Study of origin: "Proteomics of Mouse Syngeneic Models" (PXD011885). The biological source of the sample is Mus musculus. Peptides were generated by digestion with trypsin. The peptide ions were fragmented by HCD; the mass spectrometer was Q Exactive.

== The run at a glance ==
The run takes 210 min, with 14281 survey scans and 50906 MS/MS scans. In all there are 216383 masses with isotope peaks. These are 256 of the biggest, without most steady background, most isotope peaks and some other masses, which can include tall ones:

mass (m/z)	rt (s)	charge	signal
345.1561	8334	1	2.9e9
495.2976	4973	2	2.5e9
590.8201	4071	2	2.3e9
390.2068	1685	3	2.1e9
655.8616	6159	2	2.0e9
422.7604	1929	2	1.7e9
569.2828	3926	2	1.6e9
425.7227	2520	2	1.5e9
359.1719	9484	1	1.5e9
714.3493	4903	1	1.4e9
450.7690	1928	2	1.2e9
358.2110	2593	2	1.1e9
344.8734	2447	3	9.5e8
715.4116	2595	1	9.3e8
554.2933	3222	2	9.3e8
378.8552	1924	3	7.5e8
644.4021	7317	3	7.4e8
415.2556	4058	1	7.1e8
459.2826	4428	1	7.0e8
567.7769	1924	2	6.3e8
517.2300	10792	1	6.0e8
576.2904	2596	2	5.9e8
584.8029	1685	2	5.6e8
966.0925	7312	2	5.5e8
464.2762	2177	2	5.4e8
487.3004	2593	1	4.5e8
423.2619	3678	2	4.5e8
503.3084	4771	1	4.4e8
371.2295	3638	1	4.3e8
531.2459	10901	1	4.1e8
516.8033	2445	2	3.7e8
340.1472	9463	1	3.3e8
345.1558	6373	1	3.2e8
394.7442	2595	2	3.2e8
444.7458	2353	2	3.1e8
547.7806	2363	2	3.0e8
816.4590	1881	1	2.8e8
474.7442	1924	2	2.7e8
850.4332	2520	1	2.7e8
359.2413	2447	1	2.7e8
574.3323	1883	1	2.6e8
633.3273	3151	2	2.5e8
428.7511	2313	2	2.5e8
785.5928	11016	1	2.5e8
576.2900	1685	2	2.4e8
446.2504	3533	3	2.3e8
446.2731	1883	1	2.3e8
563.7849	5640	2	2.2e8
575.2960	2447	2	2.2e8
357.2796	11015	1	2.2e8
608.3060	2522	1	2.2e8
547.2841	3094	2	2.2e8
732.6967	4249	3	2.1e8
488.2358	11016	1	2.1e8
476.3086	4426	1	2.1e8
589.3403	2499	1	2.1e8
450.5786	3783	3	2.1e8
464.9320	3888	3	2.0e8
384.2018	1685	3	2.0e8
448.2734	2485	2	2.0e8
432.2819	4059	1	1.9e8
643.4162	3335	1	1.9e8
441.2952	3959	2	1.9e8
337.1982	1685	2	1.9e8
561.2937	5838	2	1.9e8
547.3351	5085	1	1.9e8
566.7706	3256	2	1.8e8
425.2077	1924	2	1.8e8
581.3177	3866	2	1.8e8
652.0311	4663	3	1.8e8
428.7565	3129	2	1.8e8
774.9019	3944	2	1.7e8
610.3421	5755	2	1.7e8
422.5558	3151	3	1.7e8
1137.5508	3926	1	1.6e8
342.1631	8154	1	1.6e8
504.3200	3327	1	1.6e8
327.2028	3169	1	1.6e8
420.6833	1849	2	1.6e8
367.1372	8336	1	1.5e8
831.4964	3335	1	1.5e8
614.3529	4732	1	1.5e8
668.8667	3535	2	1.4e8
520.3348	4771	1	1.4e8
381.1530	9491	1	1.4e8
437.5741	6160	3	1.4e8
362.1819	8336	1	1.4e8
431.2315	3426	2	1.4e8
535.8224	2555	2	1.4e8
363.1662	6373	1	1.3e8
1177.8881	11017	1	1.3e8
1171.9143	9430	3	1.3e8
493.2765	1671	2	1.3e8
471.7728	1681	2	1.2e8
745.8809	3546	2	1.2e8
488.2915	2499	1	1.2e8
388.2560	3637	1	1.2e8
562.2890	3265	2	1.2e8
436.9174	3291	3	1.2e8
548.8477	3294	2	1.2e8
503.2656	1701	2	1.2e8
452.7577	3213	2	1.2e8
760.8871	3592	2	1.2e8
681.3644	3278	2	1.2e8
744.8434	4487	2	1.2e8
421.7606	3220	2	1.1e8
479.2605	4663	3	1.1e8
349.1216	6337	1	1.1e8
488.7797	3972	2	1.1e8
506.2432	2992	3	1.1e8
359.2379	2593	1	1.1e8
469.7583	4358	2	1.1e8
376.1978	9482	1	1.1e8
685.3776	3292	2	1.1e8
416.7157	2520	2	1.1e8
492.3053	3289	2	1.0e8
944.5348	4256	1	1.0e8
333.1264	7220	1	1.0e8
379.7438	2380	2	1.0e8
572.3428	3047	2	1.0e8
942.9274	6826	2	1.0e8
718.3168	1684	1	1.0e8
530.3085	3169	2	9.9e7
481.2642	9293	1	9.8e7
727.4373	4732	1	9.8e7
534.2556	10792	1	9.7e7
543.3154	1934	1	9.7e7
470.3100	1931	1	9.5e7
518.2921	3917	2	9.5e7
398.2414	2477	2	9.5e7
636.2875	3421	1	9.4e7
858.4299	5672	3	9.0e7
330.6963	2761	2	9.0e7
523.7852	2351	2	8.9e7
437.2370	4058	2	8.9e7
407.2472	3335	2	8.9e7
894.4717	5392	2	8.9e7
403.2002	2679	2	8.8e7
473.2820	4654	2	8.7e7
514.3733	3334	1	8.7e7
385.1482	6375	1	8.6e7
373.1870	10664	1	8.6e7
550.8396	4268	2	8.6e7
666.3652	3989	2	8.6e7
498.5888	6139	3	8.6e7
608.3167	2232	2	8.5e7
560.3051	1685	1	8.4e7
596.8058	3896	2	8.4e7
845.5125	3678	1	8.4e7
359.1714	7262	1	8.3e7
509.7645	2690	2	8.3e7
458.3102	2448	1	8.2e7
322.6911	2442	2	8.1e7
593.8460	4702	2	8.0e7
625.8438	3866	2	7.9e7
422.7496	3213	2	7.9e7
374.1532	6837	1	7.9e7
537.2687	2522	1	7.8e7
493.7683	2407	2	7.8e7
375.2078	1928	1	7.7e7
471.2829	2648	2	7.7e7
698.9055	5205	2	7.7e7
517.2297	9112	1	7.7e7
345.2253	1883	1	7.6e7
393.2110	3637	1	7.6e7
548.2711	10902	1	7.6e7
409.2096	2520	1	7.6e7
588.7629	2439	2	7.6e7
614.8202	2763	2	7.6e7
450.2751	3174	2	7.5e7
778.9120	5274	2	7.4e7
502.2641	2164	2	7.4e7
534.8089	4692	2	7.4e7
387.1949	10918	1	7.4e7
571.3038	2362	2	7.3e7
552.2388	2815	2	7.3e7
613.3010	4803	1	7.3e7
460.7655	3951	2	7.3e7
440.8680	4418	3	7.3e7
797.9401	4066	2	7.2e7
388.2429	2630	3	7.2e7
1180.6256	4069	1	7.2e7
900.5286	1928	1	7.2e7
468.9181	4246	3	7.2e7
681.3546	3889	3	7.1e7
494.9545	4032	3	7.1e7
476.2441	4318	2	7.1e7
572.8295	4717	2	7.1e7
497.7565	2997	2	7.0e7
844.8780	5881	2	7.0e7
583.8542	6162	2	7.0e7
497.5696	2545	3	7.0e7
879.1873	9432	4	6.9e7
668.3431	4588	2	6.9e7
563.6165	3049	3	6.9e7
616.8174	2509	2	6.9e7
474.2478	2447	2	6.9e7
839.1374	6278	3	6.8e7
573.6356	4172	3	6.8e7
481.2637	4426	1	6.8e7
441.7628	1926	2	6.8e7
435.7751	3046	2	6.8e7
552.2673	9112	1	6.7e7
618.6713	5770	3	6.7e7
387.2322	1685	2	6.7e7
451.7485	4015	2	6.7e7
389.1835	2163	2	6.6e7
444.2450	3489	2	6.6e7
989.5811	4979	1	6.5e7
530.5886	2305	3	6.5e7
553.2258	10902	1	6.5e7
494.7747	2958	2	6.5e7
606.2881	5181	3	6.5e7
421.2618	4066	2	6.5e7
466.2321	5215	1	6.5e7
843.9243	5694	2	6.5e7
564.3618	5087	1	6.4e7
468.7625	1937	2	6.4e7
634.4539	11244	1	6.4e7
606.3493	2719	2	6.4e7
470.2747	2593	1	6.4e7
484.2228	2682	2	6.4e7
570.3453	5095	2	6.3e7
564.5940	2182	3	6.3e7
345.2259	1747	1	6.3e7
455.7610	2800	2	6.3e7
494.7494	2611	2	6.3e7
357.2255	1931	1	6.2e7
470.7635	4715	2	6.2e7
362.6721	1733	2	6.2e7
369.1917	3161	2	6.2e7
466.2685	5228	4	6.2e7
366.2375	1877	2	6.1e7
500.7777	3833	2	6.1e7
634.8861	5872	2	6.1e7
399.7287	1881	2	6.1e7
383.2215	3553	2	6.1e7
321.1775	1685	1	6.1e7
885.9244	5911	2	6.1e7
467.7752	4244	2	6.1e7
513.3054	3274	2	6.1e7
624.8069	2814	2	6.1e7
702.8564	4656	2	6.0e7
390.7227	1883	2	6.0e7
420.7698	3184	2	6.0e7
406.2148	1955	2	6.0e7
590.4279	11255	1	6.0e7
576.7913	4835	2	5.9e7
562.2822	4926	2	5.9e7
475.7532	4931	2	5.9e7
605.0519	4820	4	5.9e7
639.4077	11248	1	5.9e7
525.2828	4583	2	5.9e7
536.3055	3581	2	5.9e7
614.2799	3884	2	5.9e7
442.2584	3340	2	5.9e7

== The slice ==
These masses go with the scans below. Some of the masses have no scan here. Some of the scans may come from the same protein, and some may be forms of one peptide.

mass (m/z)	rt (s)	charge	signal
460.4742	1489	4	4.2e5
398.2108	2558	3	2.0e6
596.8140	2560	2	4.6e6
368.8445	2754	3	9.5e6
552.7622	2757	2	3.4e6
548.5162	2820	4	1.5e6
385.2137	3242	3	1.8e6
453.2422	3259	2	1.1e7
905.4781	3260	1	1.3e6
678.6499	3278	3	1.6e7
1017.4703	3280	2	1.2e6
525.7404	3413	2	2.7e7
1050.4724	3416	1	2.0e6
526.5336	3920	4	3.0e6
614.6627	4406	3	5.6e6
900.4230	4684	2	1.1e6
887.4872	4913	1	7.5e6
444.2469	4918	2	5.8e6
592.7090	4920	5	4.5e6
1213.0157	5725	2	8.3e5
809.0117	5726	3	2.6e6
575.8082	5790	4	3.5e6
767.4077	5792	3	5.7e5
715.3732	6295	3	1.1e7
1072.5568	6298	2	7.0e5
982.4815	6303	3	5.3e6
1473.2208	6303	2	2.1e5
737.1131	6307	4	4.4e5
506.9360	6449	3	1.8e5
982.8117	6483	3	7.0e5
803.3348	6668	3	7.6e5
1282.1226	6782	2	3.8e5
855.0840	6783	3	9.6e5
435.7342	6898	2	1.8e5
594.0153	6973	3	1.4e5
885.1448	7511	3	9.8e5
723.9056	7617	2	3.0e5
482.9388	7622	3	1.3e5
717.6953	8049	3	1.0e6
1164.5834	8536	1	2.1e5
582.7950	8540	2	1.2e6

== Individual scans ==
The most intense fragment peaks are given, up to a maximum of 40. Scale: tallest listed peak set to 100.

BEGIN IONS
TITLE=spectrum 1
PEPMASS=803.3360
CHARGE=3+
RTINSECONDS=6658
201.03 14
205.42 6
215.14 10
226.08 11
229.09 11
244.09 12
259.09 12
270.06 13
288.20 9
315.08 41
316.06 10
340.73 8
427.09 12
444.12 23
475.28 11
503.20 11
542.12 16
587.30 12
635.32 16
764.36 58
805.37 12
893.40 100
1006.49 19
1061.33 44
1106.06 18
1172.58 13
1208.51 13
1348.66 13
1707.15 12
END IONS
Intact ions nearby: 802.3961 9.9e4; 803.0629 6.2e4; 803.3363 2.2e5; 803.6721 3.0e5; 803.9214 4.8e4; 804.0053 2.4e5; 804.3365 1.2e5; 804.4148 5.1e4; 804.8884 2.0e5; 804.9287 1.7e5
Top candidate: C(pyrocam)GNEDC(cam)ENVLNNLEEC(cam)SQIK
How sure: possible, 40%
Peak labels:
201.03 b2
226.08 int. NE-H2O
229.09 int. NN
244.09 int. NE
259.09 int. EE
315.08 b3
427.09 b4-NH3
444.12 b4
475.28 y4
503.20 int. C(cam)ENV
542.12 b5-NH3
635.32 y5
764.36 y6
893.40 y7
1006.49 y8
1061.33 b9

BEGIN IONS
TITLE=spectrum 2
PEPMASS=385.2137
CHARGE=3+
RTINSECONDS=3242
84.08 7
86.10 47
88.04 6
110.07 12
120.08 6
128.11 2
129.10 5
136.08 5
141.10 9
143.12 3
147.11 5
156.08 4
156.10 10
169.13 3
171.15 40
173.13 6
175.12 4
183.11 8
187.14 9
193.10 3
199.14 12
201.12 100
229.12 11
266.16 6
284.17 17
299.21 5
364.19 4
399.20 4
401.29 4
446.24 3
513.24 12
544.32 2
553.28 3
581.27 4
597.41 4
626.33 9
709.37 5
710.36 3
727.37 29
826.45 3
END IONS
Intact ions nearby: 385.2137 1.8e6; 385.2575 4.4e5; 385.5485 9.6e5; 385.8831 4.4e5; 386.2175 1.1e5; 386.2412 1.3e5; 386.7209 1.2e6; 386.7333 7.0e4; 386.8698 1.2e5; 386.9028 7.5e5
Top candidate: DIVVTINDHK
How sure: confident, 99%
Peak labels:
84.08 imm K-NH3
86.10 imm L/I
88.04 a1
110.07 imm H
129.10 y1-H2O
147.11 y1
171.15 int. VV-CO
199.14 int. VV
201.12 a2
229.12 b2
266.16 y2-H2O
284.17 y2
364.19 y6++
399.20 y3
513.24 y4
626.33 y5
709.37 y6-H2O
727.37 y6
826.45 y7

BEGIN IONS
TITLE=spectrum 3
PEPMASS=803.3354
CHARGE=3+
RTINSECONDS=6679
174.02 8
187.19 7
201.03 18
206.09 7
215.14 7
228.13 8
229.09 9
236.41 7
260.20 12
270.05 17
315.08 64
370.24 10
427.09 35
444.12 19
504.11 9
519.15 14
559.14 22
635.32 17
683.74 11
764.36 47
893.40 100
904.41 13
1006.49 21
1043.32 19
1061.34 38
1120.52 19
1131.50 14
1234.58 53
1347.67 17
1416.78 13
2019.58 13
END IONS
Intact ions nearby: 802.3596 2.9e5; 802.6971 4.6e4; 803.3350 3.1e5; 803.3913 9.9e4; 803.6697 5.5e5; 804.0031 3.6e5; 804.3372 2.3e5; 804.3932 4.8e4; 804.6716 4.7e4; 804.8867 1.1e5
Top candidate: C(pyrocam)GNEDC(cam)ENVLNNLEEC(cam)SQIK
How sure: likely, 75%
Peak labels:
201.03 b2
228.13 int. LN
229.09 int. NN
260.20 y2
315.08 b3
370.24 y3-H2O
427.09 b4-NH3
444.12 b4
519.15 int. NEDC(cam)
559.14 b5
635.32 y5
764.36 y6
893.40 y7
1006.49 y8
1043.32 b9-H2O
1061.34 b9
1120.52 y9
1234.58 y10
1347.67 y11

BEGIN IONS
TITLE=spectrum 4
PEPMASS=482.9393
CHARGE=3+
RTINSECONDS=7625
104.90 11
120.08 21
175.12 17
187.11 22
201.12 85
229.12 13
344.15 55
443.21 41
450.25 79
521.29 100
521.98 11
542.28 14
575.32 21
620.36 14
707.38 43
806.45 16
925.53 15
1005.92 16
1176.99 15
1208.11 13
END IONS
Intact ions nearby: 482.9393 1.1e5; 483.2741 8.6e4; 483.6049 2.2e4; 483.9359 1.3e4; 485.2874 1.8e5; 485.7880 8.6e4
Top candidate: DLDVVVVSVAGAFR
How sure: confident, 99%
Peak labels:
120.08 imm F
175.12 y1
187.11 int. VS
201.12 a2
229.12 b2
344.15 b3
443.21 b4
450.25 y4
521.29 y5
542.28 b5
620.36 y6
707.38 y7
806.45 y8

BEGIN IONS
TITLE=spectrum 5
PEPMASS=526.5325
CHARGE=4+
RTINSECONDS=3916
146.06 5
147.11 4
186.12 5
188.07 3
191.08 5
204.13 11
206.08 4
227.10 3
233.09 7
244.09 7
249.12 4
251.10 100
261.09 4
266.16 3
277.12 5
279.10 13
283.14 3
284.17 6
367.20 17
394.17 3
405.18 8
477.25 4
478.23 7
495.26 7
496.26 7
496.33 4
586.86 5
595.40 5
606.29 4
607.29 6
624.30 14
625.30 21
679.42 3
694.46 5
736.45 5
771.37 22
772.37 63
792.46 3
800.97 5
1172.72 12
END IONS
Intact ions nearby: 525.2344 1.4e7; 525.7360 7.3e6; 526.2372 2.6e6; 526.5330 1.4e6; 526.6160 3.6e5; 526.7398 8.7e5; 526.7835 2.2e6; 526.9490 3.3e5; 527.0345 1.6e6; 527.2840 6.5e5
Top candidate: GAGDAMENGKPGPVQVVLVHK
How sure: probable, 90%
Peak labels:
147.11 y1
266.16 y2-H2O
284.17 y2
496.33 y4
586.86 y11++
595.40 y5
679.42 y13++
694.46 y6
792.46 y15-NH3++
800.97 y15++
1172.72 y11
Looks chimeric with: DYFEQYGK (2+), giving y2 204.13, b2 279.10, y3 367.20, y4 495.26, y5 624.30, y6 771.37

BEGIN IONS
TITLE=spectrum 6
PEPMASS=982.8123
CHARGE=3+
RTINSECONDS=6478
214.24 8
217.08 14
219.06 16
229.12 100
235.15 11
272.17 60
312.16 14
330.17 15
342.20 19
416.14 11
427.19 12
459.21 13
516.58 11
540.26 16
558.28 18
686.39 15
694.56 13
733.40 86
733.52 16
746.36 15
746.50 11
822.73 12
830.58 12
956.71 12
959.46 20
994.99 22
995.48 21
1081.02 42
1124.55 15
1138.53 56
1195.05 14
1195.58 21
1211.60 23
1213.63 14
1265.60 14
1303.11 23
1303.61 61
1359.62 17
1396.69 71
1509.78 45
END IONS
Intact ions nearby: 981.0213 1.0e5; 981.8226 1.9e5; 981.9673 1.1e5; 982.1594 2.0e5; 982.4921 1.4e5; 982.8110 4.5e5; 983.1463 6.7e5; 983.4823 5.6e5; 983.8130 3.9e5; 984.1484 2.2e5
Top candidate: VELSEIN(deam)GDAGSTYINASYIDGFKEPR
How sure: confident, 98%
Peak labels:
217.08 int. SE
229.12 b2
272.17 y2
312.16 int. ELS-H2O
330.17 int. ELS
342.20 b3
459.21 int. ELSE
540.26 b5-H2O
558.28 b5
733.40 y6
959.46 y17++
994.99 y18++
1081.02 y20++
1124.55 y9
1138.53 y21++
1195.05 y22++
1211.60 y10
1265.60 y11-NH3
1303.11 y24++
1303.61 y24++ 13C
1359.62 y25++
1396.69 y12
1509.78 y13

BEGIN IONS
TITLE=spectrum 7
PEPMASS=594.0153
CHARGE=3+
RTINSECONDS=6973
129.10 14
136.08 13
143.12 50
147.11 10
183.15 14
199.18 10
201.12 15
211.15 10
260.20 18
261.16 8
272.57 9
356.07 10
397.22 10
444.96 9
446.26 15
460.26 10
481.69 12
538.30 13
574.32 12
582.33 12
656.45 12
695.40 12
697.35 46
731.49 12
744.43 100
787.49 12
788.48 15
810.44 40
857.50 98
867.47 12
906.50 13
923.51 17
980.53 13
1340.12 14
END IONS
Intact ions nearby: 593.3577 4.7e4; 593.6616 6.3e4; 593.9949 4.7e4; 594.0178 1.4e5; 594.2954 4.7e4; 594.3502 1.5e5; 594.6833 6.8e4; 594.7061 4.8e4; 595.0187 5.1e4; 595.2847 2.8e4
Top candidate: DIKPENLLLGLQGELK
How sure: confident, 99%
Peak labels:
129.10 y1-H2O
147.11 y1
201.12 a2
260.20 y2
397.22 b7-NH3++
446.26 y4
574.32 y5
697.35 b6
744.43 y7
810.44 b7
857.50 y8
906.50 b8-NH3
923.51 b8

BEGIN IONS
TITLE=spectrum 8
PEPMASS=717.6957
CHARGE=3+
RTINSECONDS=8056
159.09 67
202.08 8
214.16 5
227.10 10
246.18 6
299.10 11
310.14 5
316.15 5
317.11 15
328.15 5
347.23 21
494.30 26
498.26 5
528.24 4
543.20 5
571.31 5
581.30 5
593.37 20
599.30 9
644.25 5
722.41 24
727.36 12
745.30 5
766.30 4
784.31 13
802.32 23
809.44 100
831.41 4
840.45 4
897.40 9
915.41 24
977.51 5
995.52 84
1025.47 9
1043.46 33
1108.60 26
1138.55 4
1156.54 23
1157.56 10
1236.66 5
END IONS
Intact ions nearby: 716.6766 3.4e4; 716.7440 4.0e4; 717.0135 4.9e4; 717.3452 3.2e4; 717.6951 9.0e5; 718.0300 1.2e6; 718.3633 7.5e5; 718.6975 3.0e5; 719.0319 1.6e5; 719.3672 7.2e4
Top candidate: GGSDPETTGIQIWSEVFTVK
How sure: confident, 99%
Peak labels:
159.09 imm W
202.08 b3
227.10 int. PE
246.18 y2
299.10 b4-H2O
310.14 int. PET-H2O
316.15 int. SEV
317.11 b4
328.15 int. PET
347.23 y3
494.30 y4
498.26 y8++
543.20 b6
593.37 y5
599.30 int. PETTGI
644.25 b7
722.41 y6
745.30 b8
784.31 b9-H2O
802.32 b9
809.44 y7
897.40 b10-H2O
915.41 b10
977.51 y8-H2O
995.52 y8
1025.47 b11-H2O
1043.46 b11
1108.60 y9
1138.55 b12-H2O
1156.54 b12
1236.66 y10

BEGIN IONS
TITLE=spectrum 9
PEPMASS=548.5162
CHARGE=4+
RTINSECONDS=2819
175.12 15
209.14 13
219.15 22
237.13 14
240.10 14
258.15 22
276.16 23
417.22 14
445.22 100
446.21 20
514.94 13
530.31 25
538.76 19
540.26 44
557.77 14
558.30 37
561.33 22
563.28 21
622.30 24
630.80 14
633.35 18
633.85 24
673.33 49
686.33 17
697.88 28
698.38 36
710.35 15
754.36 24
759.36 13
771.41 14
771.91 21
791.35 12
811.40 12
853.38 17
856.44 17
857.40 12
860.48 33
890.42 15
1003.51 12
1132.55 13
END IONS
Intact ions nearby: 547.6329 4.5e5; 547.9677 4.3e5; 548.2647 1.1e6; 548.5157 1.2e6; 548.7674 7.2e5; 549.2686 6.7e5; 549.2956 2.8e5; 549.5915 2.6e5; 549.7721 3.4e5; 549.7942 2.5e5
Top candidate: RSSNLDEQQELVERDDEK with an M+1 precursor
How sure: confident, 99%
Peak labels:
258.15 y2-H2O
276.16 y2
417.22 a4
445.22 b4
530.31 a5
557.77 y9-H2O++
558.30 b5
622.30 y10-NH3++
630.80 y10++
673.33 b6
686.33 y11-NH3++
759.36 y12++
791.35 y6
890.42 y7
1003.51 y8
1132.55 y9

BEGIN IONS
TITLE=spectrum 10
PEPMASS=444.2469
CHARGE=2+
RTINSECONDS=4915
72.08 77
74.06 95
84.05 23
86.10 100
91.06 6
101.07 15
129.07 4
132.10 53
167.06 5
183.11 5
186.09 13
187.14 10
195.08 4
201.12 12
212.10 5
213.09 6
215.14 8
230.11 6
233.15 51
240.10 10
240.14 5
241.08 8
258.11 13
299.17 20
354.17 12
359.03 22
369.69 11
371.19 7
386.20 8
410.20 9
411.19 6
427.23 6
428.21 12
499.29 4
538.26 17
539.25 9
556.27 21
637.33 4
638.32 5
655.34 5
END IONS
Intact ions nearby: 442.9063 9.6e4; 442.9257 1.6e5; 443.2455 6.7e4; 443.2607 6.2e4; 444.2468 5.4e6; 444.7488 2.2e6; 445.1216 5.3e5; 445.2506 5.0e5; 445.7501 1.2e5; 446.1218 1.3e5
Top candidate: QELGQVTL
How sure: confident, 99%
Peak labels:
72.08 imm V
74.06 imm T
84.05 imm E-H2O
86.10 imm L/I
101.07 a1
132.10 y1
183.11 int. VT-H2O
186.09 int. GQ
201.12 int. VT
215.14 y2-H2O
230.11 a2
233.15 y2
240.10 b2-H2O
241.08 b2-NH3
258.11 b2
299.17 int. LGQ
354.17 b3-NH3
371.19 b3
386.20 int. GQVT
410.20 b4-H2O
411.19 b4-NH3
428.21 b4
499.29 y5-H2O
538.26 b5-H2O
539.25 b5-NH3
556.27 b5
637.33 b6-H2O
638.32 b6-NH3
655.34 b6

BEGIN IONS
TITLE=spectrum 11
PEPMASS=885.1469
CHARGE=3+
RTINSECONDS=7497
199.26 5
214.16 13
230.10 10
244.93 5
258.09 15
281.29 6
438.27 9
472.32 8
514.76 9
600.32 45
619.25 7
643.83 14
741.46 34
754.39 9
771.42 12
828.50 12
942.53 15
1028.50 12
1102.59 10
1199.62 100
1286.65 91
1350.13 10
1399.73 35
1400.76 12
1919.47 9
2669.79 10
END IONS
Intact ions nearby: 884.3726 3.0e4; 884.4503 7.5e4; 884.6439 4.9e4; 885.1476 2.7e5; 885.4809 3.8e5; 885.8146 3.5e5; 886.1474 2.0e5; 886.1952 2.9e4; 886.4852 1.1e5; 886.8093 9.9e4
Top candidate: QITIIDSPC(cam)LIISPC(cam)NSPTALALR
How sure: probable, 90%
Peak labels:
214.16 a2
230.10 int. PC(cam)-CO
258.09 int. PC(cam)
438.27 b4-H2O
472.32 y4
600.32 y11++
643.83 y12++
741.46 y7
754.39 b7-NH3
771.42 b7
828.50 y8
942.53 y9
1028.50 b9
1199.62 y11
1286.65 y12
1399.73 y13

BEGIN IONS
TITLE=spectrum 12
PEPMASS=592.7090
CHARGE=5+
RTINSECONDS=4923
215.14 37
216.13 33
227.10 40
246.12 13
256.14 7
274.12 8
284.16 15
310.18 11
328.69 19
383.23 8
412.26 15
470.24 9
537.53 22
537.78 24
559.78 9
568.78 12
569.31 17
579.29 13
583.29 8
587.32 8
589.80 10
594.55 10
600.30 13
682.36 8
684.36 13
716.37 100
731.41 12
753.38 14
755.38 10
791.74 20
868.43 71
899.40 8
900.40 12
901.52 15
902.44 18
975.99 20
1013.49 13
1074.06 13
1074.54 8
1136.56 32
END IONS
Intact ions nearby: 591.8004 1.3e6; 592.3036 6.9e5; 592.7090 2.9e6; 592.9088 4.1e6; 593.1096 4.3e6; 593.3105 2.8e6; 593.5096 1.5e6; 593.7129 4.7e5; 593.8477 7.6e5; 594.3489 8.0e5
Top candidate: TLVSWPEPVSKPESASKPHGYVLC(cam)YK
How sure: probable, 90%
Peak labels:
215.14 b2
216.13 int. SK
227.10 int. PE
246.12 int. SW-CO
274.12 int. SW
284.16 int. PVS
310.18 y2
383.23 b4-H2O
412.26 int. PVSK
470.24 int. VSWP
568.78 y9++
569.31 b5-H2O
579.29 y15+++
583.29 y4
587.32 b5
600.30 int. PESASK
682.36 y5
716.37 y19+++
755.38 y13++
791.74 y21+++
868.43 y15++
902.44 y7
975.99 y17++
1074.06 y19++
1136.56 y9

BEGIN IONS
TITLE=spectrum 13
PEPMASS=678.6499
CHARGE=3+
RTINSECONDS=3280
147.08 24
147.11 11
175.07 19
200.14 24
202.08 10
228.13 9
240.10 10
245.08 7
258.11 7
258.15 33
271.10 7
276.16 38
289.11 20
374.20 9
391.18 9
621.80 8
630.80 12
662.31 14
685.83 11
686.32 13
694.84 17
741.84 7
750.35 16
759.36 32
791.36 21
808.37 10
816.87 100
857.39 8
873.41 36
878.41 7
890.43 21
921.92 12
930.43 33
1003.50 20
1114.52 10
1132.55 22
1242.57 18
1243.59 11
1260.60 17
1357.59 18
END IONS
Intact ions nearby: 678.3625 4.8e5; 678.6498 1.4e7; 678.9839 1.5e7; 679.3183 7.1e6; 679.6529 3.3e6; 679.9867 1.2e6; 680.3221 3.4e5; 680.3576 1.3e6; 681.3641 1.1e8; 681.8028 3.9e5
Top candidate: SSNLDEQQELVERDDEK
How sure: confident, 99%
Peak labels:
147.08 a2
147.11 y1
175.07 b2
200.14 int. NL-CO
202.08 int. SN
228.13 int. NL
240.10 int. EQ-H2O
245.08 int. DE
258.11 int. EQ
258.15 y2-H2O
271.10 b3-H2O
276.16 y2
289.11 b3
391.18 y3
621.80 y10-H2O++
630.80 y10++
662.31 y5
685.83 y11-H2O++
686.32 y11-NH3++
694.84 y11++
750.35 y12-H2O++
759.36 y12++
791.36 y6
816.87 y13++
873.41 y14++
890.43 y7
921.92 y15-NH3++
930.43 y15++
1003.50 y8
1132.55 y9
1243.59 b11
1260.60 y10

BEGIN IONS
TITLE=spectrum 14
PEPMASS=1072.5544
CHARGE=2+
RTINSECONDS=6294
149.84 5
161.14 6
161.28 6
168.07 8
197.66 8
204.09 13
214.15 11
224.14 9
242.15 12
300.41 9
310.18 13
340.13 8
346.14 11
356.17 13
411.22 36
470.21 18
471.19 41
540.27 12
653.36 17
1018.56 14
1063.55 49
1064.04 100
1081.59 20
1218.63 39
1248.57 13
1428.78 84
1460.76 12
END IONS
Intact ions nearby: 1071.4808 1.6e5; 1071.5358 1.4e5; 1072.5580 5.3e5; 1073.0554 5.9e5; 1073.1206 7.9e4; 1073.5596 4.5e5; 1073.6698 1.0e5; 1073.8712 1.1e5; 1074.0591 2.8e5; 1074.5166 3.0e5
Top candidate: QLMDVEPIHSDILLETYK
How sure: probable, 90%
Peak labels:
214.15 a2
224.14 b2-H2O
242.15 b2
310.18 y2
346.14 int. MDV
356.17 b3-NH3
411.22 y3
470.21 b4-H2O
471.19 b4-NH3
540.27 y4
1063.55 prec-H2O++
1064.04 prec-NH3++
1081.59 y9
1218.63 y10
1248.57 b11-NH3
1428.78 y12

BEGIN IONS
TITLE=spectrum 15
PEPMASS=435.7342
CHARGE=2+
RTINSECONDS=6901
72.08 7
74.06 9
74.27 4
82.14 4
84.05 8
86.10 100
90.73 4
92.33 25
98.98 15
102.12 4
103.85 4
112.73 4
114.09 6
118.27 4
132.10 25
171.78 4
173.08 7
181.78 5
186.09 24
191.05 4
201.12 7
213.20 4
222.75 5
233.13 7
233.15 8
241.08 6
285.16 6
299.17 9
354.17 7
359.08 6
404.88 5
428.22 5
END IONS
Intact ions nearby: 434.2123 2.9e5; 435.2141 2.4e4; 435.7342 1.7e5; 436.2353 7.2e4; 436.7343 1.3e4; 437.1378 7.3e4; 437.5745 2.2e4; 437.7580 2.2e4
Compared with scan 10, this peptide measures about 17.03 Da lighter. Recurring here: that scan's y1 and y2. Moved by the same mass: that scan's b2 to 241.08, b3 to 354.17.
Top candidate: (pyro)-QELGQVTL
How sure: confident, 99%
Peak labels:
72.08 imm V
74.06 imm T
84.05 a1
86.10 imm L/I
114.09 y1-H2O
132.10 y1
186.09 int. GQ
201.12 int. VT
233.15 y2
241.08 b2
285.16 int. GQV
299.17 int. LGQ
354.17 b3
428.22 int. ELGQ

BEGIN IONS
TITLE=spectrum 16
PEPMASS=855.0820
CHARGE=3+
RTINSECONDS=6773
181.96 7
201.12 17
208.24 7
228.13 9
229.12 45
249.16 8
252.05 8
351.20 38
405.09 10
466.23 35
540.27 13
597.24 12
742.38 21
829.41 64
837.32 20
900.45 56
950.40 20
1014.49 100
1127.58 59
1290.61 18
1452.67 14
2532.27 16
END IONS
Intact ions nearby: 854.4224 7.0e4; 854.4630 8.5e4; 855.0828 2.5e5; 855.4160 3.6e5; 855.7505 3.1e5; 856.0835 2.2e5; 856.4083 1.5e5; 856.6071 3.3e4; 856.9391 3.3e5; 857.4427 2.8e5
Top candidate: VELSEINGDAGSTYINASYIDGFK
How sure: probable, 90%
Peak labels:
201.12 a2
228.13 int. IN
229.12 b2
351.20 y3
466.23 y4
540.27 b5-H2O
742.38 y6
829.41 y7
900.45 y8
1014.49 y9
1127.58 y10

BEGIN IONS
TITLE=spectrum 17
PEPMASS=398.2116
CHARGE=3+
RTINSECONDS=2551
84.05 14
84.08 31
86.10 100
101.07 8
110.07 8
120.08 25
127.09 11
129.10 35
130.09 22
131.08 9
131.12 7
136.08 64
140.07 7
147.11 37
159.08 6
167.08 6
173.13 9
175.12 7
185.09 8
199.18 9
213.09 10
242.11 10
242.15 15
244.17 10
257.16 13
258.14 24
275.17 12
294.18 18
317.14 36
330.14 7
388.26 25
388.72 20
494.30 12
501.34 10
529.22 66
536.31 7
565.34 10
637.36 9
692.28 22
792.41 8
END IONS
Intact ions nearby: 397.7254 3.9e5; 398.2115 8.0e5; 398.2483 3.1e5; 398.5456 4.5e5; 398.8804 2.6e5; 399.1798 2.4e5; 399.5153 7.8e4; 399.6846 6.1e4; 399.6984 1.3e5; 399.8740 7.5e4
Top candidate: RC(cam)PDYIIQK
How sure: confident, 99%
Peak labels:
84.05 imm Q-NH3
84.08 imm K-NH3
86.10 imm L/I
101.07 imm Q
129.10 y1-H2O
130.09 y1-NH3
136.08 imm Y
147.11 y1
185.09 int. PD-CO
213.09 int. PD
242.15 int. IQ
257.16 y2-H2O
258.14 y2-NH3
275.17 y2
317.14 b2
388.26 y3
501.34 y4
529.22 b4
692.28 b5

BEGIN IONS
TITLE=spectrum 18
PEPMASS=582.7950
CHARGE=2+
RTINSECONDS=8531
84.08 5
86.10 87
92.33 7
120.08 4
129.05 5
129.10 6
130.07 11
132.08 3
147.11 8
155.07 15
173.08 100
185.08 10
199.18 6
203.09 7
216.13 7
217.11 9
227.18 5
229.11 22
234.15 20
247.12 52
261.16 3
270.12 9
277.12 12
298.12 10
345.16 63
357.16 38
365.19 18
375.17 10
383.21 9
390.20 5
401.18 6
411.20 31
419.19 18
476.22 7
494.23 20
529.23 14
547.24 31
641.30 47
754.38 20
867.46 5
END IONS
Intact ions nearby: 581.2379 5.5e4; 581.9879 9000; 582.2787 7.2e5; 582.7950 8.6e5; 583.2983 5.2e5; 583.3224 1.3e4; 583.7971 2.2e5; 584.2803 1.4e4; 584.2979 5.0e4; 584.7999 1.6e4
Top candidate: (pyro)-QWLLFEMSK
How sure: confident, 99%
Peak labels:
84.08 imm K-NH3
86.10 imm L/I
120.08 imm F
129.10 y1-H2O
147.11 y1
216.13 y2-H2O
234.15 y2
270.12 a2
298.12 b2
365.19 y3
383.21 a3
390.20 int. LFE
411.20 b3
476.22 y4-H2O
494.23 y4
641.30 y5
754.38 y6
867.46 y7

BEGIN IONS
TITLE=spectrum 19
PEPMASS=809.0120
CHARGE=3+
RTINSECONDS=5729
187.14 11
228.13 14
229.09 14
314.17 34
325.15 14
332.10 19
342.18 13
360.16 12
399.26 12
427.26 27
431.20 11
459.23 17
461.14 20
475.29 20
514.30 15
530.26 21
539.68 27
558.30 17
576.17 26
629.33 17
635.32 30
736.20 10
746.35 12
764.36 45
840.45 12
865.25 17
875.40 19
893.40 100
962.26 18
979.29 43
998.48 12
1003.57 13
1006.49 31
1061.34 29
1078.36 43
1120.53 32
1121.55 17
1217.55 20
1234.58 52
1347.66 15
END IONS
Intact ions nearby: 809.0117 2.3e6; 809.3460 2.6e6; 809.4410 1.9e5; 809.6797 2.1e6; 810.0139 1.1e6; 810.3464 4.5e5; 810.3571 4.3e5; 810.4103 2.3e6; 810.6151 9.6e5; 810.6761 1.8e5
Top candidate: C(cam)GNEDC(cam)ENVLNNLEEC(cam)SQIK
How sure: confident, 99%
Peak labels:
228.13 int. LN
229.09 int. NN
332.10 b3
342.18 int. LNN
461.14 b4
475.29 y4
576.17 b5
635.32 y5
736.20 b6
746.35 y6-H2O
764.36 y6
865.25 b7
875.40 y7-H2O
893.40 y7
962.26 b8-NH3
979.29 b8
1006.49 y8
1061.34 b9-NH3
1078.36 b9
1120.53 y9
1217.55 y10-NH3
1234.58 y10
1347.66 y11

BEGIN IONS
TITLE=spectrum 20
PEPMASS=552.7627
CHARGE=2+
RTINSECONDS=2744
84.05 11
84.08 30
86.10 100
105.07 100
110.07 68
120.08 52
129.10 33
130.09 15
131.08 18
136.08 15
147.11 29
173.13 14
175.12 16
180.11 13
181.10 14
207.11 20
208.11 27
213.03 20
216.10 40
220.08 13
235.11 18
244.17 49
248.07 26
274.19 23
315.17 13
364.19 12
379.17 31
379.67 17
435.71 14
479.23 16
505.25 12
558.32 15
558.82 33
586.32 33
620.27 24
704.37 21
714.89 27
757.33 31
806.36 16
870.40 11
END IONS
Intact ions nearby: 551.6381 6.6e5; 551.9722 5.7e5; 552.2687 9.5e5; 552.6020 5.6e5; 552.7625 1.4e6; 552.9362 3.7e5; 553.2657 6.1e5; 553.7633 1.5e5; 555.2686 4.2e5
Top candidate: FSLHDC(cam)TPK
How sure: confident, 99%
Peak labels:
84.08 imm K-NH3
86.10 imm L/I
110.07 imm H
120.08 imm F
129.10 y1-H2O
130.09 y1-NH3
147.11 y1
207.11 a2
235.11 b2
244.17 y2
379.17 y6++
435.71 y7++
479.23 y8++
505.25 y4
620.27 y5
757.33 y6

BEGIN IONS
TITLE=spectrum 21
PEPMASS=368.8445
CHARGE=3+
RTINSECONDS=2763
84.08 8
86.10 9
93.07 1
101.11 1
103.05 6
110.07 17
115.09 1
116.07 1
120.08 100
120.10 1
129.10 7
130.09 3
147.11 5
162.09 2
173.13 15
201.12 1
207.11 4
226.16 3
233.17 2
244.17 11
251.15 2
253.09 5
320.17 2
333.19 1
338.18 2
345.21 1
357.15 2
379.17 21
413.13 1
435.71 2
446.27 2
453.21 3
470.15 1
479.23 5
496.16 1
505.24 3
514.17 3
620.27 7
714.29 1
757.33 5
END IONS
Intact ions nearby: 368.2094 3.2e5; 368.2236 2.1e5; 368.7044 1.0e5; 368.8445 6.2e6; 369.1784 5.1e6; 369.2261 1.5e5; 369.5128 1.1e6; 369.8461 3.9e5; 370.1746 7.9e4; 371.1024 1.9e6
Same neutral mass as scan 20, at another charge and at about the same time. Shared peaks include that scan's y1, y2, y4, y5, y6, y6++, y7++ and y8++.
Top candidate: FSLHDC(cam)TPK
How sure: confident, 99%
Peak labels:
84.08 imm K-NH3
86.10 imm L/I
101.11 imm K
110.07 imm H
120.08 imm F
129.10 y1-H2O
130.09 y1-NH3
147.11 y1
173.13 int. SL-CO
201.12 int. SL
207.11 a2
226.16 y2-H2O
244.17 y2
251.15 int. LH
253.09 int. HD
320.17 int. SLH-H2O
338.18 int. SLH
345.21 y3
379.17 y6++
413.13 int. HDC(cam)
435.71 y7++
453.21 int. SLHD
479.23 y8++
505.24 y4
514.17 int. HDC(cam)T
620.27 y5
757.33 y6

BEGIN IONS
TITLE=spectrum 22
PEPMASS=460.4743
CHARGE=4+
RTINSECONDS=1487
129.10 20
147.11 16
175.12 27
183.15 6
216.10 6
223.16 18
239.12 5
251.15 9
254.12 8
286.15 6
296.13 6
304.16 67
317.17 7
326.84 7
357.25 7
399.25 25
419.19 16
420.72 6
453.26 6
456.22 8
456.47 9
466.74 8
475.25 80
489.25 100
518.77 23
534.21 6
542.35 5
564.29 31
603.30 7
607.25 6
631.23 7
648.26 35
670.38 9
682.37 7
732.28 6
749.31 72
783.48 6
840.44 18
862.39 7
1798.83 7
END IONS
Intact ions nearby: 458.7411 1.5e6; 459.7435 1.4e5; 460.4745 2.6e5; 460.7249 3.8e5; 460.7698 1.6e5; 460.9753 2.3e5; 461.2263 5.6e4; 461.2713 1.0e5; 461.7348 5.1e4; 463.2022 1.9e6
Top candidate: NRKPADSAHITNDDER
How sure: confident, 99%
Peak labels:
175.12 y1
216.10 int. TN
223.16 int. HI-CO
251.15 int. HI
254.12 b2-NH3
286.15 y2-H2O
304.16 y2
399.25 b3
419.19 y3
420.72 b8++
456.22 prec-NH3++++
456.47 prec-NH3++++ 13C
489.25 b9++
534.21 y4
631.23 y5-NH3
648.26 y5
682.37 b6
732.28 y6-NH3
749.31 y6
840.44 b8
862.39 y7

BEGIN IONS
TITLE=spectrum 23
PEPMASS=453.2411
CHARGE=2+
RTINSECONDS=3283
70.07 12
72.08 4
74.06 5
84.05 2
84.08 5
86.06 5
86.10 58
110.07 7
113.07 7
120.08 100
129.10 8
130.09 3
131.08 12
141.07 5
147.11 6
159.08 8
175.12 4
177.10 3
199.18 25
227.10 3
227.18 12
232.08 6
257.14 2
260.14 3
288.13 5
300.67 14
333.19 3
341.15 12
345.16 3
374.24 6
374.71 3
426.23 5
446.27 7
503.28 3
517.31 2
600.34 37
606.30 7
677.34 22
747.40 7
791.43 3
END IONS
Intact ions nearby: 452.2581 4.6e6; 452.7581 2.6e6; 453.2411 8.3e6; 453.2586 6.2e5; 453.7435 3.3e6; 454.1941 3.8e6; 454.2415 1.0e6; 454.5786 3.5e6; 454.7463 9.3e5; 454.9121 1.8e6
Top candidate: GTFPENLK
How sure: confident, 99%
Peak labels:
70.07 imm P
74.06 imm T
84.05 imm E-H2O
84.08 imm K-NH3
86.10 imm L/I
120.08 imm F
129.10 y1-H2O
130.09 y1-NH3
131.08 a2
141.07 b2-H2O
147.11 y1
159.08 b2
227.10 int. PE
288.13 b3-H2O
300.67 y5++
341.15 int. PEN
374.24 y3
503.28 y4
600.34 y5
747.40 y6

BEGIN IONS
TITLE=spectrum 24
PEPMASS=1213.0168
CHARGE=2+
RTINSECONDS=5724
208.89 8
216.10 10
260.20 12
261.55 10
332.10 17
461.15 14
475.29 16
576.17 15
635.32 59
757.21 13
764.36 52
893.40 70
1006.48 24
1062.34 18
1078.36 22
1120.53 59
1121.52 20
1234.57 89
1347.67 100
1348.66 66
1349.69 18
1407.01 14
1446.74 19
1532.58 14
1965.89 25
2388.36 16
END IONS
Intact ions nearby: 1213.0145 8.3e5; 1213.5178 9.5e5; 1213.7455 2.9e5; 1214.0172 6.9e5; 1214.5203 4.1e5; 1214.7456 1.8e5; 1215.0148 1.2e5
The same neutral mass as scan 19, at another charge and at about the same time. The peaks in common include scan 19's y4, y5, y6, y7, y8, y9, y10 and y11.
Top candidate: C(cam)GNEDC(cam)ENVLNNLEEC(cam)SQIK
How sure: confident, 99%
Peak labels:
216.10 int. SQ
260.20 y2
332.10 b3
461.15 b4
475.29 y4
576.17 b5
635.32 y5
764.36 y6
893.40 y7
1006.48 y8
1078.36 b9
1120.53 y9
1234.57 y10
1347.67 y11
1446.74 y12
1532.58 b13

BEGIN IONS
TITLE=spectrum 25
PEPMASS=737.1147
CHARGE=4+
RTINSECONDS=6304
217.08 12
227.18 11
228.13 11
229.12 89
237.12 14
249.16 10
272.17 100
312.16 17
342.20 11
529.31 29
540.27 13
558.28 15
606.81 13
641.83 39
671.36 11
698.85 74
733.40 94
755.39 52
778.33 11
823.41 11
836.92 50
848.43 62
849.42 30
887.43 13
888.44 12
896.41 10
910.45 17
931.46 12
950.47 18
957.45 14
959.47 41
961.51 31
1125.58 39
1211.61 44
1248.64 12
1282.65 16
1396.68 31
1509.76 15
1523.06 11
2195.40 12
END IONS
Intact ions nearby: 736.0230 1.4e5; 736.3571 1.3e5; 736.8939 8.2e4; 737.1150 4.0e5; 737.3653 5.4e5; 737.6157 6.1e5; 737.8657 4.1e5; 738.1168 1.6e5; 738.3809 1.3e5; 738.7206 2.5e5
Compared with scan 6, the neutral mass is about 0.99 Da lighter. The peaks in common include scan 6's b3, b5, y2, y6, y10, y12, y13 and y17++.
Top candidate: VELSEINGDAGSTYINASYIDGFKEPR
How sure: confident, 99%
Peak labels:
217.08 int. SE
228.13 int. IN
229.12 b2
272.17 y2
342.20 b3
529.31 y4
540.27 b5-H2O
558.28 b5
641.83 y11++
671.36 b6
698.85 y12++
733.40 y6
755.39 y13++
836.92 y14++
848.43 y7
950.47 y17-H2O++
957.45 b9
959.47 y17++
961.51 y8
1211.61 y10
1282.65 y11
1396.68 y12
1509.76 y13

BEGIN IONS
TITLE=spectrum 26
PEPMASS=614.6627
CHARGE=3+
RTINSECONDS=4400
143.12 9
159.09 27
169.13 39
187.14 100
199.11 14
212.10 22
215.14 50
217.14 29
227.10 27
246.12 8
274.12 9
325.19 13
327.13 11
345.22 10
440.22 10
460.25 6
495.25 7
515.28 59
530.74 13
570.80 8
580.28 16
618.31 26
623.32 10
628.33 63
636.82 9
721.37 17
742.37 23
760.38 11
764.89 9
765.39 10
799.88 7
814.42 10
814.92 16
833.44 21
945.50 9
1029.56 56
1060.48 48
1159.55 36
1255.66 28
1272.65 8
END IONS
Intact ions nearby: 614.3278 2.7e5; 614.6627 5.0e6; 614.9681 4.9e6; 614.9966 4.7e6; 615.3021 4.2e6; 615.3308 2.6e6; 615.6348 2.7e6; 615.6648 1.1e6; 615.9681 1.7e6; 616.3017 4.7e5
Top candidate: TLVSWPEPVSKPESASK
How sure: probable, 90%
Peak labels:
159.09 imm W
187.14 a2
199.11 int. PE-CO
215.14 b2
227.10 int. PE
246.12 int. SW-CO
274.12 int. SW
515.28 y10++
570.80 y11-H2O++
618.31 y6
628.33 y12++
721.37 y13++
764.89 y14++
765.39 y14++ 13C
814.42 y15++
814.92 y15++ 13C
833.44 y8
1029.56 y10
1255.66 y12

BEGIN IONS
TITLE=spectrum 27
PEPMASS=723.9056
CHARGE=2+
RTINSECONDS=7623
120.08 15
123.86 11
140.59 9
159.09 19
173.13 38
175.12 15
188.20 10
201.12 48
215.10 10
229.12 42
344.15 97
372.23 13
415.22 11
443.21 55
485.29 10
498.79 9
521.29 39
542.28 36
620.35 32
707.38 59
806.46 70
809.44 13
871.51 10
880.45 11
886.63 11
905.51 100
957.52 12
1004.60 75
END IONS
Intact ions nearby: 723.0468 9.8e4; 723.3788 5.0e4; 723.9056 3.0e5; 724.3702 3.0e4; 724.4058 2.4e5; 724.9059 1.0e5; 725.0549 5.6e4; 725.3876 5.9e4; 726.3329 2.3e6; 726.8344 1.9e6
The same neutral mass as scan 4, in a different charge state and at about the same time. Recurring here: that scan's b3, b4, b5, y1, y5, y6, y7 and y8.
Top candidate: DLDVVVVSVAGAFR
How sure: confident, 99%
Peak labels:
120.08 imm F
175.12 y1
201.12 a2
215.10 int. DV
229.12 b2
344.15 b3
415.22 a4
443.21 b4
521.29 y5
542.28 b5
620.35 y6
707.38 y7
806.46 y8
809.44 b8-H2O
905.51 y9
1004.60 y10

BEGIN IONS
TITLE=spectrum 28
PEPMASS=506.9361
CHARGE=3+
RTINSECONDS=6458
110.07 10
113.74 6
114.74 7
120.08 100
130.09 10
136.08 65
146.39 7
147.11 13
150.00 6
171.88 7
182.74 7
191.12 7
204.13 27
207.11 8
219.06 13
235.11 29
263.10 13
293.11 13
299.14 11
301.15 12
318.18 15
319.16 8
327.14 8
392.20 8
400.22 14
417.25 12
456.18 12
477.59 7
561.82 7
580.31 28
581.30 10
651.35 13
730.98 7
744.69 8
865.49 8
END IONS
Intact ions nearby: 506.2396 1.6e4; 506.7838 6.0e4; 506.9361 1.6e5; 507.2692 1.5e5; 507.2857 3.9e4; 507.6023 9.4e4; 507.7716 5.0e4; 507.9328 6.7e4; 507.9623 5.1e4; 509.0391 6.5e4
Top candidate: YYEVSLLAYVNGK
How sure: confident, 99%
Peak labels:
130.09 y1-NH3
136.08 imm Y
147.11 y1
204.13 y2
207.11 int. AY-CO
235.11 int. AY
293.11 int. YE
299.14 a2
301.15 y3-NH3
318.18 y3
327.14 b2
400.22 y4-NH3
417.25 y4
456.18 b3
580.31 y5
651.35 y6

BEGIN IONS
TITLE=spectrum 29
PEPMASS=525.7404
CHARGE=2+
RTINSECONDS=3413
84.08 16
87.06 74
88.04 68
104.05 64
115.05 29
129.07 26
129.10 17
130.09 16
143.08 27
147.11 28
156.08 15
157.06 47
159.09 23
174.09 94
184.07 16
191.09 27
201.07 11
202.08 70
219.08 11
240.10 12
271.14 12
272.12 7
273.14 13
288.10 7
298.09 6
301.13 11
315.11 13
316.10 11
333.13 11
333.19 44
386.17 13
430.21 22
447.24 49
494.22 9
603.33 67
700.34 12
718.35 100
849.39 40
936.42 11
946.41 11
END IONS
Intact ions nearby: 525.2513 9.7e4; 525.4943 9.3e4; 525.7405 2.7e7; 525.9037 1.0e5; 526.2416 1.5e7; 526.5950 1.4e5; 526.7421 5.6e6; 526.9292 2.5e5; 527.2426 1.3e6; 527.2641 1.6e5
Top candidate: NSMDGVNWK
How sure: confident, 99%
Peak labels:
84.08 imm K-NH3
87.06 a1
88.04 imm D
104.05 imm M
129.10 y1-H2O
130.09 y1-NH3
147.11 y1
159.09 imm W
174.09 a2
184.07 b2-H2O
191.09 int. SM-CO
201.07 int. SM-H2O
202.08 b2
219.08 int. SM
271.14 int. GVN
272.12 int. DGV
273.14 int. NW-CO
301.13 int. NW
315.11 b3-H2O
316.10 b3-NH3
333.13 b3
333.19 y2
386.17 int. DGVN
430.21 y3-NH3
447.24 y3
603.33 y5
700.34 y6-H2O
718.35 y6
849.39 y7
936.42 y8

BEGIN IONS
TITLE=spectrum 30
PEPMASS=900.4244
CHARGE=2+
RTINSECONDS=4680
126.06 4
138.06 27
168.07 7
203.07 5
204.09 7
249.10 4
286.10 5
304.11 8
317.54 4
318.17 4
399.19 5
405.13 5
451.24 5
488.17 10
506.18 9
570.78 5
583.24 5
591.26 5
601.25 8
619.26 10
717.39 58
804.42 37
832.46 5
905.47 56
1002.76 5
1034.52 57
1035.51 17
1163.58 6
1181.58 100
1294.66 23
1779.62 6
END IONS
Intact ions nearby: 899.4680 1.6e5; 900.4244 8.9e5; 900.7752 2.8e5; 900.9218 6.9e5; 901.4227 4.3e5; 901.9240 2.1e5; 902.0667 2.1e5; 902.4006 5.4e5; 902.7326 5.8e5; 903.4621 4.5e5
Top candidate: SDSDTLFETSPSSVATR
How sure: confident, 99%
Peak labels:
203.07 b2
286.10 int. SDT-H2O
304.11 int. SDT
405.13 b4
488.17 b5-H2O
506.18 b5
601.25 b6-H2O
619.26 b6
717.39 y7
804.42 y8
905.47 y9
1034.52 y10
1163.58 y11-H2O
1181.58 y11
1294.66 y12

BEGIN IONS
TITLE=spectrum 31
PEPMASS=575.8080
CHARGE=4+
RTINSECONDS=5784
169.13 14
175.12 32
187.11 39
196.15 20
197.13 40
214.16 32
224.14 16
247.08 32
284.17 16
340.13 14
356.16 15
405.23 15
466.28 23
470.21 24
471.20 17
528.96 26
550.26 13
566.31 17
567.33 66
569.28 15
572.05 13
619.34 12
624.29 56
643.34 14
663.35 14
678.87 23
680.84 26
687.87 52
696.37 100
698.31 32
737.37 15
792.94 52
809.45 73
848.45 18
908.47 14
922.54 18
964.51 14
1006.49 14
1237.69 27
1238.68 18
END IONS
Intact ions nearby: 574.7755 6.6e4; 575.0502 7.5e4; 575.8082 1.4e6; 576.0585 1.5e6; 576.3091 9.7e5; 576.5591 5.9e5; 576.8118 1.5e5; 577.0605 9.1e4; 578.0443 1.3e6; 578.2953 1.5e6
Compared with scan 14, this peptide measures about 156.11 Da heavier. Shifted by that mass: scan 14's y2 to 466.28 (y3 here), y3 to 567.33 (y4 here), y4 to 696.37 (y5 here), y9 to 1237.69 (y10 here).
Top candidate: QLMDVEPIHSDILLETYKR
How sure: confident, 99%
Peak labels:
175.12 y1
214.16 a2
224.14 b2-H2O
247.08 int. MD
284.17 y4++
340.13 int. HSD
356.16 b3-NH3
405.23 y6++
466.28 y3
470.21 b4-H2O
471.20 b4-NH3
528.96 y13+++
550.26 int. PIHSD
567.33 y4
569.28 b5-H2O
619.34 y10++
624.29 b11-H2O++
643.34 y16+++
663.35 int. PIHSDI
678.87 y11-H2O++
680.84 b12-H2O++
687.87 y11++
696.37 y5
737.37 b13-H2O++
792.94 y13++
809.45 y6
922.54 y7
964.51 y16++
1237.69 y10

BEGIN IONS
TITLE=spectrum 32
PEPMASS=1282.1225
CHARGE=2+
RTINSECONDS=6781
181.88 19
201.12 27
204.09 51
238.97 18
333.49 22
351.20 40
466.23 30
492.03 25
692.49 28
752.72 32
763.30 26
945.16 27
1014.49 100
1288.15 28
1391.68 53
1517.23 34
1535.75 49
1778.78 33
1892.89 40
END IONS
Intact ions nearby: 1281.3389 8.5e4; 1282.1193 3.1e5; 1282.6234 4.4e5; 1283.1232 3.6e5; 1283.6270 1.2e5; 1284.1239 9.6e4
The same neutral mass as scan 16, at another charge and at about the same time. Recurring here: scan 16's y3, y4 and y9.
Top candidate: VELSEINGDAGSTYINASYIDGFK
How sure: probable, 90%
Peak labels:
201.12 a2
351.20 y3
466.23 y4
1014.49 y9
1391.68 y12
1535.75 y14
1892.89 y18

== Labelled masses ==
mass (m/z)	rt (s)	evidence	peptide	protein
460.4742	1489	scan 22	NRKPADSAHITNDDER	Smchd1
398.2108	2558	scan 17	RC(cam)PDYIIQK	Ptprc
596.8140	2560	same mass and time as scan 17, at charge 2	RC(cam)PDYIIQK	Ptprc
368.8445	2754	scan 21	FSLHDC(cam)TPK	Ptprc
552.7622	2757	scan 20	FSLHDC(cam)TPK	Ptprc
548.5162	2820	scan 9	RSSNLDEQQELVERDDEK with an M+1 precursor	Ptprc
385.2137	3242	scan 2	DIVVTINDHK	Ptprc
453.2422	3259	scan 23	GTFPENLK	Cd74
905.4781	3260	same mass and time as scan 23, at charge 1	GTFPENLK	Cd74
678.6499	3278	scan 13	SSNLDEQQELVERDDEK	Ptprc
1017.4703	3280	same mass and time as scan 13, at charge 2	SSNLDEQQELVERDDEK	Ptprc
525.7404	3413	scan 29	NSMDGVNWK	Cd74
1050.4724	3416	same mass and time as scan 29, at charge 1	NSMDGVNWK	Cd74
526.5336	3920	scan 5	GAGDAMENGKPGPVQVVLVHK	Atl3
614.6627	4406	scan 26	TLVSWPEPVSKPESASK	Ptprc
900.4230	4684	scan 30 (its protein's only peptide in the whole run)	SDSDTLFETSPSSVATR	Dnmt1 (rests on one peptide)
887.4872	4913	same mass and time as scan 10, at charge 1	QELGQVTL	Cd74
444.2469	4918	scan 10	QELGQVTL	Cd74
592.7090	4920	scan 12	TLVSWPEPVSKPESASKPHGYVLC(cam)YK	Ptprc
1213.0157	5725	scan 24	C(cam)GNEDC(cam)ENVLNNLEEC(cam)SQIK	Ptprc
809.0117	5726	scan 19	C(cam)GNEDC(cam)ENVLNNLEEC(cam)SQIK	Ptprc
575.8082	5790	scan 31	QLMDVEPIHSDILLETYKR	Ptprc
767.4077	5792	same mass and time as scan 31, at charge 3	QLMDVEPIHSDILLETYKR	Ptprc
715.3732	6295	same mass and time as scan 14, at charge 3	QLMDVEPIHSDILLETYK	Ptprc
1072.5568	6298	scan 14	QLMDVEPIHSDILLETYK	Ptprc
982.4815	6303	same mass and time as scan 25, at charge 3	VELSEINGDAGSTYINASYIDGFKEPR	Ptprc
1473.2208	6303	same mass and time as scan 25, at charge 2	VELSEINGDAGSTYINASYIDGFKEPR	Ptprc
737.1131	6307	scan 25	VELSEINGDAGSTYINASYIDGFKEPR	Ptprc
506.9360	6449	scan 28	YYEVSLLAYVNGK	Ptprc
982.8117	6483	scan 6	VELSEIN(deam)GDAGSTYINASYIDGFKEPR	Ptprc
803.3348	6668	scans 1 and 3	C(pyrocam)GNEDC(cam)ENVLNNLEEC(cam)SQIK (uncertain)	Ptprc, if the peptide is right
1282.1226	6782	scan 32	VELSEINGDAGSTYINASYIDGFK	Ptprc
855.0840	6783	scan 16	VELSEINGDAGSTYINASYIDGFK	Ptprc
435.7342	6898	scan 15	(pyro)-QELGQVTL	Cd74
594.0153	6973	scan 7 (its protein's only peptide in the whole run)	DIKPENLLLGLQGELK	Aurkb (rests on one peptide)
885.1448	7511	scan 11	QITIIDSPC(cam)LIISPC(cam)NSPTALALR	Gnl3
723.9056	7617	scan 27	DLDVVVVSVAGAFR	Atl3
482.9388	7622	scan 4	DLDVVVVSVAGAFR	Atl3
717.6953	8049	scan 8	GGSDPETTGIQIWSEVFTVK	Atl3
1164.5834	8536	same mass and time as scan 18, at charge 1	(pyro)-QWLLFEMSK	Cd74
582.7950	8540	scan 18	(pyro)-QWLLFEMSK	Cd74

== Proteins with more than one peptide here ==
- Scans 2, 6, 9, 12, 13, 14, 16, 17, 19, 20, 21, 24, 25, 26, 28, 31 and 32: 13 peptides of Receptor-type tyrosine-protein phosphatase C (Ptprc, P06800). These scans cover residues 235-254, 280-288, 392-417, 443-455, 597-633, 683-709 and 767-785 of its 1293 residues. Scans 1 and 3 may belong here too.
- Scans 4, 5, 8 and 27: 3 peptides of Atlastin-3 (Atl3, Q91YH5). These scans cover residues 14-34, 57-70 and 110-129 of its 541 residues.
- Scans 10, 15, 18, 23 and 29: 4 peptides of H-2 class II histocompatibility antigen gamma chain (Cd74, P04441). These scans cover residues 142-149, 153-161, 169-177 and 272-279 of its 279 residues.